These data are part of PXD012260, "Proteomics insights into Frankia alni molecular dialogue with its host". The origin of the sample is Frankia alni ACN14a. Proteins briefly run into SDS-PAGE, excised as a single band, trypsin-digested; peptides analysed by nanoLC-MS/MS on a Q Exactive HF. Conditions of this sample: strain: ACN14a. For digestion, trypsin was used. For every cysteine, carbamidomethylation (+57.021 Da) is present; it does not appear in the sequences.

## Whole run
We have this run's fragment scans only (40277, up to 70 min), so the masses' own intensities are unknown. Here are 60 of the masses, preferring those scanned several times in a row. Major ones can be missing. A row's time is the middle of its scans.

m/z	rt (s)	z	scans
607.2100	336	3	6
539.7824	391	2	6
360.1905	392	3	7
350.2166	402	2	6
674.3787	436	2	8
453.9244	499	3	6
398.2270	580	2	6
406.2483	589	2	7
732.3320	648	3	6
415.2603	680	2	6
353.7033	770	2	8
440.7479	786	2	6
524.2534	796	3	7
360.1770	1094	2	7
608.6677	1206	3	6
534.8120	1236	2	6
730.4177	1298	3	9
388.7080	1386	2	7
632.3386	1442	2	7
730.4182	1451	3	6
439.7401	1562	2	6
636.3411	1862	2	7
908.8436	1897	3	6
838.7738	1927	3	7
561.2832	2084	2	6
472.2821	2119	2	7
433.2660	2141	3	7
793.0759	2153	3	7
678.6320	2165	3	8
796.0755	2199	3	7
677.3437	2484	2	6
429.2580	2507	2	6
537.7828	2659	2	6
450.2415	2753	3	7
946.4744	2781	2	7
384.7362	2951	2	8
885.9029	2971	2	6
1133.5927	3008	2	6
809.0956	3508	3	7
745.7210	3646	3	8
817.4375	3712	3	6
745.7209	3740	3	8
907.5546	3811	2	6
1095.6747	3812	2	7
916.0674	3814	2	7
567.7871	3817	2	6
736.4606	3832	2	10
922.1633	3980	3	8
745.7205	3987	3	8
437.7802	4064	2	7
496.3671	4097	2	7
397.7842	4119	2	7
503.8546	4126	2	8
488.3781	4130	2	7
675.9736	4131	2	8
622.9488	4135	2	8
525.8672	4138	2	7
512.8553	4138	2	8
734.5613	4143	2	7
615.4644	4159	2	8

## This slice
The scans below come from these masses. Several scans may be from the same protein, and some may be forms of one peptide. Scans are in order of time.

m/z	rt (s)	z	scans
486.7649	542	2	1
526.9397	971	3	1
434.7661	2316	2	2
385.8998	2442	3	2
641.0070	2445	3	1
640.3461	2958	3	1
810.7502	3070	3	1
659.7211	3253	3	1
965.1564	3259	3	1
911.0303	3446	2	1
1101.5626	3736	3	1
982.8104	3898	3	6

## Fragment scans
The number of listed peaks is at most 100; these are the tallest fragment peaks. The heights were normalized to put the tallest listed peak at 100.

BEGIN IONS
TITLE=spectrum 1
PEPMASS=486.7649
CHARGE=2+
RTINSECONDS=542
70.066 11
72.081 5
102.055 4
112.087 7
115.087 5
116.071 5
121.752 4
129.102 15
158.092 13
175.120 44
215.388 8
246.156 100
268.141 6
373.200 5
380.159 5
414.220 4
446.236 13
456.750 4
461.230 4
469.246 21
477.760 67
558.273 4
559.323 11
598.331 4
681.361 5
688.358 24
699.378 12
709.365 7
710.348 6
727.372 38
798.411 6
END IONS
Explained peaks: 175.12 -> y1; 246.16 -> y2; 446.24 -> y4; 559.32 -> y5; 414.22 -> b3; 598.33 -> b5; 727.37 -> b6; 798.41 -> b7; 158.09 -> y1-NH3; 709.37 -> b6-H2O; 710.35 -> b6-NH3; 699.38 -> a6; 477.76 -> precursor-H2O++; 72.08 -> Imm-V; 102.06 -> Imm-E; 112.09 -> Imm-R-NH3
Sequence: WQVIAEAR
Assignment confidence: highly likely
Source protein: GntR-family transcriptional regulator (FRAAL3984, Q0RIP2)

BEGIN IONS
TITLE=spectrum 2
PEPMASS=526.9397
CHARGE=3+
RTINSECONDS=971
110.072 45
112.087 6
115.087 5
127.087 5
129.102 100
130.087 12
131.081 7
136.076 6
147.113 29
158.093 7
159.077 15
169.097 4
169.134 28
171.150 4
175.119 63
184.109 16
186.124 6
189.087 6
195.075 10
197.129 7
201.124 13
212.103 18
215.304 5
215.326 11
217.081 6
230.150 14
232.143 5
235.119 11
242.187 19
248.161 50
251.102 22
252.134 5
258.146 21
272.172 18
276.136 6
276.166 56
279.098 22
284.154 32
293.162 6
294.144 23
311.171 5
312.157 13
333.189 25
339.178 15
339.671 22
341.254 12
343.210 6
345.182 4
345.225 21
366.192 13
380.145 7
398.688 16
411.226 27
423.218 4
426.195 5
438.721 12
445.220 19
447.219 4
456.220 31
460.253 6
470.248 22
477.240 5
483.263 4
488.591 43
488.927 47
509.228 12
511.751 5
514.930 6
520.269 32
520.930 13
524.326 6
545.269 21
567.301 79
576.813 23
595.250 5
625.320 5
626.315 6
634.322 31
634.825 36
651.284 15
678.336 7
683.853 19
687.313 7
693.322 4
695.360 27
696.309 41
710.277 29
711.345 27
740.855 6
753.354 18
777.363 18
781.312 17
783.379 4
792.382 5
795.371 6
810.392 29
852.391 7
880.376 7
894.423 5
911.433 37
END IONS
Explained peaks: 175.12 -> y1; 333.19 -> y3; 470.25 -> y4; 567.30 -> y5; 284.15 -> y5++; 695.36 -> y6; 810.39 -> y7; 911.43 -> y8; 456.22 -> y8++; 520.27 -> y9++; 576.81 -> y10++; 634.32 -> y11++; 423.22 -> y11+++; 683.85 -> y12++; 488.59 -> y13+++; 212.10 -> b2; 311.17 -> b3; 426.20 -> b4; 158.09 -> y1-NH3; 678.34 -> y6-NH3; 339.18 -> y6-H2O++; 339.67 -> y6-NH3++; 792.38 -> y7-H2O; 447.22 -> y8-H2O++; 511.75 -> y9-NH3++; 625.32 -> y11-H2O++; 195.08 -> b2-NH3; 293.16 -> b3-H2O; 294.14 -> b3-NH3; 184.11 -> a2; 520.93 -> precursor-NH3+++; 312.16 -> internal-PVD; 110.07 -> Imm-H; 112.09 -> Imm-R-NH3; 488.93 -> y13+++ iso1; 634.83 -> y11++ iso1
Sequence: NPVDLKTDQPHSAR picked at isotope +1
Assignment confidence: highly likely
Source protein: Methyltransferase (FRAAL2957, Q0RLK3)

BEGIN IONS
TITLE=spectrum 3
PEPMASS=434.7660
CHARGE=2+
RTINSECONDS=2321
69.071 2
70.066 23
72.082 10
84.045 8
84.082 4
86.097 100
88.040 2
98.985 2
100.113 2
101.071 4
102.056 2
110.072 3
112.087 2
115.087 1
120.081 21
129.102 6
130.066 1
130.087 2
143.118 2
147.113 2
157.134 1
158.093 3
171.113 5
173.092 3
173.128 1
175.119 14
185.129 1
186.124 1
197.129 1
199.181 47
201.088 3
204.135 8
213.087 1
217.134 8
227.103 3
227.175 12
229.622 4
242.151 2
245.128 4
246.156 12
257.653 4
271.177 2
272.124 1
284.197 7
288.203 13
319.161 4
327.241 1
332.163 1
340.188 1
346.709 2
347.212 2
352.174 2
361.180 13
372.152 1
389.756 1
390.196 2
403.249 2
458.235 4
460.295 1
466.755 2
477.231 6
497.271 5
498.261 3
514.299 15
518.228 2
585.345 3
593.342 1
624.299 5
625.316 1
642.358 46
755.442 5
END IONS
Explained peaks: 175.12 -> y1; 288.20 -> y2; 514.30 -> y4; 257.65 -> y4++; 642.36 -> y6; 755.44 -> y7; 227.18 -> b2; 284.20 -> b3; 158.09 -> y1-NH3; 271.18 -> y2-NH3; 497.27 -> y4-NH3; 199.18 -> a2; 143.12 -> internal-LG-CO; 171.11 -> internal-LG; 227.10 -> internal-PE; 242.15 -> internal-LGA; 340.19 -> internal-PEL; 70.07 -> Imm-P; 84.05 -> Imm-E-H2O; 86.10 -> Imm-L/I; 102.06 -> Imm-E; 112.09 -> Imm-R-NH3
Sequence: ILGAPELR
Assignment confidence: almost certain
Source protein: Methyltransferase (FRAAL2983, Q0RLH7)

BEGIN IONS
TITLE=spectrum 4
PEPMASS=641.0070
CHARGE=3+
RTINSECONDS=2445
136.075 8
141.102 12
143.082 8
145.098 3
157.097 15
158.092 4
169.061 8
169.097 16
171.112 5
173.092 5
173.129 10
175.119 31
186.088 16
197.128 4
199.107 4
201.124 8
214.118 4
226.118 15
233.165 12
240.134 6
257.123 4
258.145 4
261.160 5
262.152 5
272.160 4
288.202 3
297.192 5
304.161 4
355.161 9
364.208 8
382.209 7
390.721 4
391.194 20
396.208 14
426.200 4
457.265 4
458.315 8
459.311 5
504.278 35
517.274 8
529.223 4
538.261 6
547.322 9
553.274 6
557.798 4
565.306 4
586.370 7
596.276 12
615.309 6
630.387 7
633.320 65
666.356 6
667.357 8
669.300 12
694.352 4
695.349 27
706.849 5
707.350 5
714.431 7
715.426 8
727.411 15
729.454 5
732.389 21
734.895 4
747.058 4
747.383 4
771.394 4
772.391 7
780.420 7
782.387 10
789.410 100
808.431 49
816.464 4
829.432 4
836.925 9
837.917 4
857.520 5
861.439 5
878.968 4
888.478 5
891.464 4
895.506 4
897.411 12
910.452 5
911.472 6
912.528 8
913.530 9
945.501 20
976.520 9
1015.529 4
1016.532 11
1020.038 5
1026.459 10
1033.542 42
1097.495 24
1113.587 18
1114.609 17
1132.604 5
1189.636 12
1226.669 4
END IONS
Explained peaks: 175.12 -> y1; 304.16 -> y2; 391.19 -> y3; 504.28 -> y4; 633.32 -> y5; 732.39 -> y6; 789.41 -> y7; 888.48 -> y8; 945.50 -> y9; 1016.53 -> y10; 1113.59 -> y11; 1226.67 -> y12; 143.08 -> b2; 596.28 -> b7; 695.35 -> b8; 808.43 -> b9; 976.52 -> b11; 1033.54 -> b12; 517.27 -> b12++; 1132.60 -> b13; 1189.64 -> b14; 158.09 -> y1-NH3; 615.31 -> y5-H2O; 771.39 -> y7-H2O; 772.39 -> y7-NH3; 226.12 -> b3-H2O; 1015.53 -> b12-H2O; 1114.61 -> b13-H2O; 557.80 -> b13-H2O++; 141.10 -> internal-PA-CO; 145.10 -> internal-AT-CO; 157.10 -> internal-GV; 169.10 -> internal-PA; 173.09 -> internal-AT; 173.13 -> internal-LS-CO; 201.12 -> internal-LS; 214.12 -> internal-GVG; 382.21 -> internal-PAGVG
Sequence: AATSGAHVLPAGVGVELSER
Assignment confidence: almost certain
Source protein: Putative restriction endonuclease domain-containing protein (FRAAL6702, Q0RB63)
Likely co-fragmented peptide: GQAEDLMFESR (2+, m/z 641.79): 186.09 -> b2; 257.12 -> b3; 262.15 -> y2; 538.26 -> y4; 669.30 -> y5; 782.39 -> y6; 897.41 -> y7; 1026.46 -> y8; 1097.50 -> y9

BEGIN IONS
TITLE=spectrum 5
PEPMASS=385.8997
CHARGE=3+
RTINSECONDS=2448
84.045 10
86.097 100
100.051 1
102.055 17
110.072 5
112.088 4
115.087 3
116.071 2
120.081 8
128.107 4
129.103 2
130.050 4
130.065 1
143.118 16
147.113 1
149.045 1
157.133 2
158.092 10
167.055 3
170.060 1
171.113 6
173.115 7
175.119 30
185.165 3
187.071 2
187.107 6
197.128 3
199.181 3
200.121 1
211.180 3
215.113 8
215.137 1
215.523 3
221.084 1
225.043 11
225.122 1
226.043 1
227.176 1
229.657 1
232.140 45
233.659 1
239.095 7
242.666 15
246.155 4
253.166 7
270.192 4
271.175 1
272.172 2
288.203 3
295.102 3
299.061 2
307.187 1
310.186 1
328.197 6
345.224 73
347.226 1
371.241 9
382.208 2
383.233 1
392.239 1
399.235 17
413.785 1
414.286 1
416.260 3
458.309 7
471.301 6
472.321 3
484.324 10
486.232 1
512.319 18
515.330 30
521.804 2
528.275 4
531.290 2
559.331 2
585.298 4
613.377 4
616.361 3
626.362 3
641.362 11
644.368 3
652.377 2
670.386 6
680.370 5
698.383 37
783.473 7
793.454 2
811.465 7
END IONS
Explained peaks: none made
Sequence: no reliable match

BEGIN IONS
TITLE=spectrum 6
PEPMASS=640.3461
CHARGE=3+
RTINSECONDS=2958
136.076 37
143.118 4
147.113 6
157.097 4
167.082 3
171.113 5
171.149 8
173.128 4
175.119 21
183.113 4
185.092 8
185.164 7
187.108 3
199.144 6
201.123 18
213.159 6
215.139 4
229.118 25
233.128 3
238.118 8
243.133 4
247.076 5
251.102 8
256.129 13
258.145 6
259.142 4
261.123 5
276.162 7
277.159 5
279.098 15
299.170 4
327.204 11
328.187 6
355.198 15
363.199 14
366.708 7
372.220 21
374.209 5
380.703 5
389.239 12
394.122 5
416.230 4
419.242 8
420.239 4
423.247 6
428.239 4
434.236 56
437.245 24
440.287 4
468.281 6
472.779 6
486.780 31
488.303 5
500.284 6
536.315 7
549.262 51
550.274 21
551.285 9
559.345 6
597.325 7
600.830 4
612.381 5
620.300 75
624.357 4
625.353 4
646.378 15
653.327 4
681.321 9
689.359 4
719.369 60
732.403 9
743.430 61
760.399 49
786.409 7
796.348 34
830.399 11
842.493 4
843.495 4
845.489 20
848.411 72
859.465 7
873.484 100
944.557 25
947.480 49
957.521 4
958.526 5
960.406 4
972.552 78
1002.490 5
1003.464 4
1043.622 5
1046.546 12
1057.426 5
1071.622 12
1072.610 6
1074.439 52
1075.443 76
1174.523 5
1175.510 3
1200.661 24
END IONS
Explained peaks: 175.12 -> y1; 363.20 -> y3; 434.24 -> y4; 549.26 -> y5; 620.30 -> y6; 719.37 -> y7; 848.41 -> y8; 947.48 -> y9; 1046.55 -> y10; 500.28 -> b4; 299.17 -> b5++; 760.40 -> b6; 380.70 -> b6++; 873.48 -> b7; 437.25 -> b7++; 972.55 -> b8; 486.78 -> b8++; 1071.62 -> b9; 536.32 -> b9++; 1200.66 -> b10; 600.83 -> b10++; 259.14 -> y2-NH3; 416.23 -> y4-H2O; 830.40 -> y8-H2O; 428.24 -> b7-H2O++; 732.40 -> a6; 845.49 -> a7; 944.56 -> a8; 1043.62 -> a9; 143.12 -> internal-VA-CO; 171.11 -> internal-VA; 171.15 -> internal-VV-CO; 185.16 -> internal-LV-CO; 199.14 -> internal-VV; 201.12 -> internal-VE-CO; 213.16 -> internal-LV; 229.12 -> internal-VE; 233.13 -> internal-PY-CO; 261.12 -> internal-PY; 328.19 -> internal-VVE; 374.21 -> internal-PYL; 136.08 -> Imm-Y
Sequence: LRETPYLVVEVADASTR
Assignment confidence: almost certain
Source protein: Putative restriction endonuclease domain-containing protein (FRAAL6702, Q0RB63)

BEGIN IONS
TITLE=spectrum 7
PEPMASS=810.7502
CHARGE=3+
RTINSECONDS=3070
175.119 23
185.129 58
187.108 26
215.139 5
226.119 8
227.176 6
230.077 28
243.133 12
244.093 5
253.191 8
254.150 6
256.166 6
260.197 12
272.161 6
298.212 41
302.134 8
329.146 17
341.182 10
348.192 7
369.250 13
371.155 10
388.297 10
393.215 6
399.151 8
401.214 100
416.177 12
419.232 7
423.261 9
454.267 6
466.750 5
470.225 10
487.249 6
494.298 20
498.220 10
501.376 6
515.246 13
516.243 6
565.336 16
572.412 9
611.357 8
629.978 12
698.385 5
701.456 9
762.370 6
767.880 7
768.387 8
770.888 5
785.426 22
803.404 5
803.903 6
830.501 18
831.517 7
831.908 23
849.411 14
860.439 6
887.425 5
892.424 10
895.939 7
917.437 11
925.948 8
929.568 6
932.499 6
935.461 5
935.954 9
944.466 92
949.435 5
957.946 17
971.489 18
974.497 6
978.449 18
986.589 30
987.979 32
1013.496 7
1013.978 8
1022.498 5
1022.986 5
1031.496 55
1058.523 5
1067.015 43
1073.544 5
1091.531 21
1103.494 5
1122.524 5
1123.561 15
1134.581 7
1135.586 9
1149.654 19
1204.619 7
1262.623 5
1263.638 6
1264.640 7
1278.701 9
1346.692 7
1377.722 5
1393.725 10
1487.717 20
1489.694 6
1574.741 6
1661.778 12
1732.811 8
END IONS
Explained peaks: 175.12 -> y1; 401.21 -> y3; 516.24 -> y4; 785.43 -> y6; 393.22 -> y6++; 971.49 -> y8; 767.88 -> y13++; 803.40 -> y14++; 831.91 -> y15++; 895.94 -> y16++; 944.47 -> y17++; 987.98 -> y18++; 1031.50 -> y19++; 1067.02 -> y20++; 1123.56 -> y21++; 185.13 -> b2; 298.21 -> b3; 369.25 -> b4; 887.43 -> y16-NH3++; 935.46 -> y17-H2O++; 935.95 -> y17-NH3++; 1022.50 -> y19-H2O++; 1022.99 -> y19-NH3++; 226.12 -> internal-PQ; 227.18 -> internal-LL; 254.15 -> internal-LAS-H2O; 272.16 -> internal-LAS; 348.19 -> internal-AYL; 768.39 -> y13++ iso1; 803.90 -> y14++ iso1
Sequence: ALLASSPQGATAYLDADLRDPER
Assignment confidence: almost certain
Source protein: Methyltransferase (FRAAL2983, Q0RLH7)

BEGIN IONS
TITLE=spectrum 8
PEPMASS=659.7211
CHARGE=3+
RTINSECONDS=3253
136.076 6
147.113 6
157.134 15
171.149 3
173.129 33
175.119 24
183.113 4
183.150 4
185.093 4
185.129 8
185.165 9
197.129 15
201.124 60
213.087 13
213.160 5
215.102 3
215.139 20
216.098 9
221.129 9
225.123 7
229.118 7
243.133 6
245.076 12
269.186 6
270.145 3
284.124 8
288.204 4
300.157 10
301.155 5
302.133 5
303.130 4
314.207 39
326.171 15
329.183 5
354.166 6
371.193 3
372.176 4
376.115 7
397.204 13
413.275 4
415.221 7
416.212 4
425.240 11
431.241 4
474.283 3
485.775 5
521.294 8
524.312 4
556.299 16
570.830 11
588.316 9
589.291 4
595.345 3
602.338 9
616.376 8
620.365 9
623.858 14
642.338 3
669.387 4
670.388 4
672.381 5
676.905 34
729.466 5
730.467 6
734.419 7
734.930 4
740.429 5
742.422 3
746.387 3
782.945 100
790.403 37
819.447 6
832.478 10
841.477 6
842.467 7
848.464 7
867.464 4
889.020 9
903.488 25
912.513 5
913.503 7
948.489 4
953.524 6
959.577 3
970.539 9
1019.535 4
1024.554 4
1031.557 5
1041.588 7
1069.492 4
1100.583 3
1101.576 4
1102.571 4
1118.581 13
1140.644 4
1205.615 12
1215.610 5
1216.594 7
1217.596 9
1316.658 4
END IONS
Explained peaks: 175.12 -> y1; 970.54 -> y9; 485.78 -> y9++; 1041.59 -> y10; 521.29 -> y10++; 1140.64 -> y11; 570.83 -> y11++; 620.37 -> y12++; 676.91 -> y13++; 734.42 -> y14++; 782.95 -> y15++; 832.48 -> y16++; 889.02 -> y17++; 201.12 -> b2; 314.21 -> b3; 413.28 -> b4; 953.52 -> y9-NH3; 1024.55 -> y10-NH3; 183.11 -> b2-H2O; 173.13 -> a2; 326.17 -> internal-PDI; 425.24 -> internal-LVPD; 524.31 -> internal-PDIVV; 595.35 -> internal-PDIVVA
Sequence: SLLVPDIVVAPSAEVVGRR
Assignment confidence: almost certain
Source protein: Putative restriction endonuclease domain-containing protein (FRAAL6702, Q0RB63)
Likely co-fragmented peptide: DLAAEFAAVGAQR (2+, m/z 659.84): 229.12 -> b2; 300.16 -> b3; 371.19 -> b4; 672.38 -> y7; 819.45 -> y8; 948.49 -> y9

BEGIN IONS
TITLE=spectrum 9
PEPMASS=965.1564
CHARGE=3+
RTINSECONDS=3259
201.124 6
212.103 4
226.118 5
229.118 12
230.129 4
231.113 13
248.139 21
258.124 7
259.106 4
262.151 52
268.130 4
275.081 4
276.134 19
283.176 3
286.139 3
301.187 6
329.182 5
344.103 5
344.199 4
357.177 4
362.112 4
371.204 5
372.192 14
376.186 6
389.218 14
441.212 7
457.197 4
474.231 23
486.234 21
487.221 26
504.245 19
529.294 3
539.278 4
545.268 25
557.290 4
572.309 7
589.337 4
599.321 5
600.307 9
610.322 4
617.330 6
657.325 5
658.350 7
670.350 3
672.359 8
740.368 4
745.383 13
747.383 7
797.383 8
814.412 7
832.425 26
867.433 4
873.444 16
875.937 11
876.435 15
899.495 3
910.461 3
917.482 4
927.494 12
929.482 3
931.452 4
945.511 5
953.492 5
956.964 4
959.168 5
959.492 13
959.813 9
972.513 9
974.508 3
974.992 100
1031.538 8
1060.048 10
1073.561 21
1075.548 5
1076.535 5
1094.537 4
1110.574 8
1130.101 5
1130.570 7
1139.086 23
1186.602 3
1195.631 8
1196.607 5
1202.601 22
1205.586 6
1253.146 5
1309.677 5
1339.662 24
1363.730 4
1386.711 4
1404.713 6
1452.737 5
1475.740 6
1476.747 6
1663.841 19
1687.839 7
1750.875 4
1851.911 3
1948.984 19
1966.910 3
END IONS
Explained peaks: 262.15 -> y2; 474.23 -> y4; 545.27 -> y5; 658.35 -> y6; 745.38 -> y7; 873.44 -> y8; 972.51 -> y9; 1073.56 -> y10; 1202.60 -> y11; 1339.66 -> y12; 1452.74 -> y13; 1663.84 -> y15; 1750.88 -> y16; 875.94 -> y16++; 1851.91 -> y17; 1948.98 -> y18; 974.99 -> y18++; 1031.54 -> y19++; 1060.05 -> y20++; 1110.57 -> y21++; 1139.09 -> y22++; 1195.63 -> y23++; 1253.15 -> y24++; 1309.68 -> y25++; 276.13 -> b2; 389.22 -> b3; 504.25 -> b4; 617.33 -> b5; 832.43 -> b8; 945.51 -> b9; 867.43 -> y16-NH3++; 1130.57 -> y22-NH3++; 1186.60 -> y23-H2O++; 258.12 -> b2-H2O; 259.11 -> b2-NH3; 371.20 -> b3-H2O; 372.19 -> b3-NH3; 486.23 -> b4-H2O; 487.22 -> b4-NH3; 599.32 -> b5-H2O; 600.31 -> b5-NH3; 657.33 -> b6-NH3; 814.41 -> b8-H2O; 927.49 -> b9-H2O; 248.14 -> a2; 589.34 -> a5; 959.17 -> precursor-H2O+++; 959.49 -> precursor-NH3+++; 201.12 -> internal-TV; 212.10 -> internal-PN; 229.12 -> internal-LD; 286.14 -> internal-DIG; 329.18 -> internal-TVQ; 376.19 -> internal-FLD; 610.32 -> internal-PTSPNL; 876.44 -> y16++ iso1
Sequence: QFLDIGTGIPTSPNLHETVQSIAPDSR
Assignment confidence: highly likely
Source protein: Methyltransferase (FRAAL2983, Q0RLH7)

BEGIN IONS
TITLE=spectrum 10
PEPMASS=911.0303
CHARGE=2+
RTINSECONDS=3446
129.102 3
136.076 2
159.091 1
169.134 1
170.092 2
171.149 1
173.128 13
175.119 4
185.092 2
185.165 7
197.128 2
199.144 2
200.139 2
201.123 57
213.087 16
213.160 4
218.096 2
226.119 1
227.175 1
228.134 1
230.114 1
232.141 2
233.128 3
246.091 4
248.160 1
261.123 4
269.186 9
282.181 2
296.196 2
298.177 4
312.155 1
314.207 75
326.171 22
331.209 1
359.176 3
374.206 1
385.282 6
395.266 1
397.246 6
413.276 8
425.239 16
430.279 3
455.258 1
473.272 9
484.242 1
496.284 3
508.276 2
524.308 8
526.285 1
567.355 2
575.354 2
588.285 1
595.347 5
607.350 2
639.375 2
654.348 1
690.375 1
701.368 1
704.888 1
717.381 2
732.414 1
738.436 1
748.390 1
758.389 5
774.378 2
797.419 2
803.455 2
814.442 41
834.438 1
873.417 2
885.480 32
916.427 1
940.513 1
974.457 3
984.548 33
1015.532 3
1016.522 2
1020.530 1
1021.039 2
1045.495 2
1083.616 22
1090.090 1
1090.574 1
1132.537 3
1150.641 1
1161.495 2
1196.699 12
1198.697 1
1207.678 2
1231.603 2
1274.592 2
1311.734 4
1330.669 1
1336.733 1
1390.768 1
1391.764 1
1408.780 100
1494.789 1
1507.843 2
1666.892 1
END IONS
Against scan 8, this peptide measures about 156.10 Da lighter. Shared peaks include scan 8's b2, b3, b4 and y1. Moved by the same mass, divided by the ion's charge: that scan's y9 to 814.44 (y8 here), y10 to 885.48 (y9 here), y11 to 984.55 (y10 here), y15++ to 704.89 (y14++ here).
Explained peaks: 175.12 -> y1; 232.14 -> y2; 331.21 -> y3; 430.28 -> y4; 814.44 -> y8; 885.48 -> y9; 984.55 -> y10; 1083.62 -> y11; 1196.70 -> y12; 1311.73 -> y13; 1408.78 -> y14; 704.89 -> y14++; 1507.84 -> y15; 201.12 -> b2; 314.21 -> b3; 413.28 -> b4; 738.44 -> b7; 797.42 -> y8-NH3; 1390.77 -> y14-H2O; 296.20 -> b3-H2O; 395.27 -> b4-H2O; 607.35 -> b6-H2O; 173.13 -> a2; 385.28 -> a4; 169.13 -> internal-VP-CO; 171.15 -> internal-VV-CO; 185.09 -> internal-PS; 185.17 -> internal-LV-CO; 197.13 -> internal-VP; 199.14 -> internal-VV; 213.09 -> internal-PD; 213.16 -> internal-LV; 227.18 -> internal-LL; 312.16 -> internal-VPD; 326.17 -> internal-PDI; 425.24 -> internal-LVPD; 484.24 -> internal-PSAEV; 524.31 -> internal-PDIVV; 595.35 -> internal-PDIVVA; 1391.76 -> y14-H2O iso1
Sequence: SLLVPDIVVAPSAEVVGR
Assignment confidence: almost certain
Source protein: Putative restriction endonuclease domain-containing protein (FRAAL6702, Q0RB63)

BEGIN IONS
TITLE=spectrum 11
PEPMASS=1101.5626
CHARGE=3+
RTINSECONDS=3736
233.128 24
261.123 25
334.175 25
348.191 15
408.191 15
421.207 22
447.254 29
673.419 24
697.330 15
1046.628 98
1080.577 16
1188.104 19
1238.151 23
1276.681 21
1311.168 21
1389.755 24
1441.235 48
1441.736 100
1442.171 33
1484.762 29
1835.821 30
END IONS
Explained peaks: none made
Sequence: no confident match
A peptide near this m/z would explain some peaks: GYISPYFVTDADRQEAVLDDPYILIVNSK (3+, m/z 1101.23): 334.18 -> b3; 421.21 -> b4; 447.25 -> y4; 1046.63 -> y9; 1276.68 -> y11; 1389.76 -> y12

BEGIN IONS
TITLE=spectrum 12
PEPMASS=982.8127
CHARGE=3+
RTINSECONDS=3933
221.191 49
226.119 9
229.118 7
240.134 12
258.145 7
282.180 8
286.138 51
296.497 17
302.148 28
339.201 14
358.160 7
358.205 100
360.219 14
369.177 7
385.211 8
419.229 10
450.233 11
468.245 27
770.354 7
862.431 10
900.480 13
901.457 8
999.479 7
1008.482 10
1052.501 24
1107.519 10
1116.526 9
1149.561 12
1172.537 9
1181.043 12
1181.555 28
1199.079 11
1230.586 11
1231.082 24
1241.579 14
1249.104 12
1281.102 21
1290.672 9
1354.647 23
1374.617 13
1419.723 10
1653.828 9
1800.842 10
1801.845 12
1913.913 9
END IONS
Explained peaks: none made
Sequence: no confident match

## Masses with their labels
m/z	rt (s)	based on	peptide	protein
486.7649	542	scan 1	WQVIAEAR	GntR-family transcriptional regulator (Q0RIP2)
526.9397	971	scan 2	NPVDLKTDQPHSAR picked at isotope +1	Methyltransferase (Q0RLK3)
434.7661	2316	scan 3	ILGAPELR	Methyltransferase (Q0RLH7)
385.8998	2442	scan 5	unknown	-
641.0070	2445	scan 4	AATSGAHVLPAGVGVELSER	Putative restriction endonuclease domain-containing protein (Q0RB63)
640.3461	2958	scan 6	LRETPYLVVEVADASTR	Putative restriction endonuclease domain-containing protein (Q0RB63)
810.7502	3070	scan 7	ALLASSPQGATAYLDADLRDPER	Methyltransferase (Q0RLH7)
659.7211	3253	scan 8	SLLVPDIVVAPSAEVVGRR	Putative restriction endonuclease domain-containing protein (Q0RB63)
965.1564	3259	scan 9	QFLDIGTGIPTSPNLHETVQSIAPDSR	Methyltransferase (Q0RLH7)
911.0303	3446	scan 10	SLLVPDIVVAPSAEVVGR	Putative restriction endonuclease domain-containing protein (Q0RB63)
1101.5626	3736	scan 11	unknown	-
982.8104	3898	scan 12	unknown	-

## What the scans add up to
- Scans 3, 7 and 9: 3 peptides of Methyltransferase (FRAAL2983, Q0RLH7). These scans cover residues 91-117 and 133-163 of its 286 residues.
- Scans 4, 6, 8 and 10: 4 peptides of Putative restriction endonuclease domain-containing protein (FRAAL6702, Q0RB63). These scans cover residues 46-101 of its 174 residues.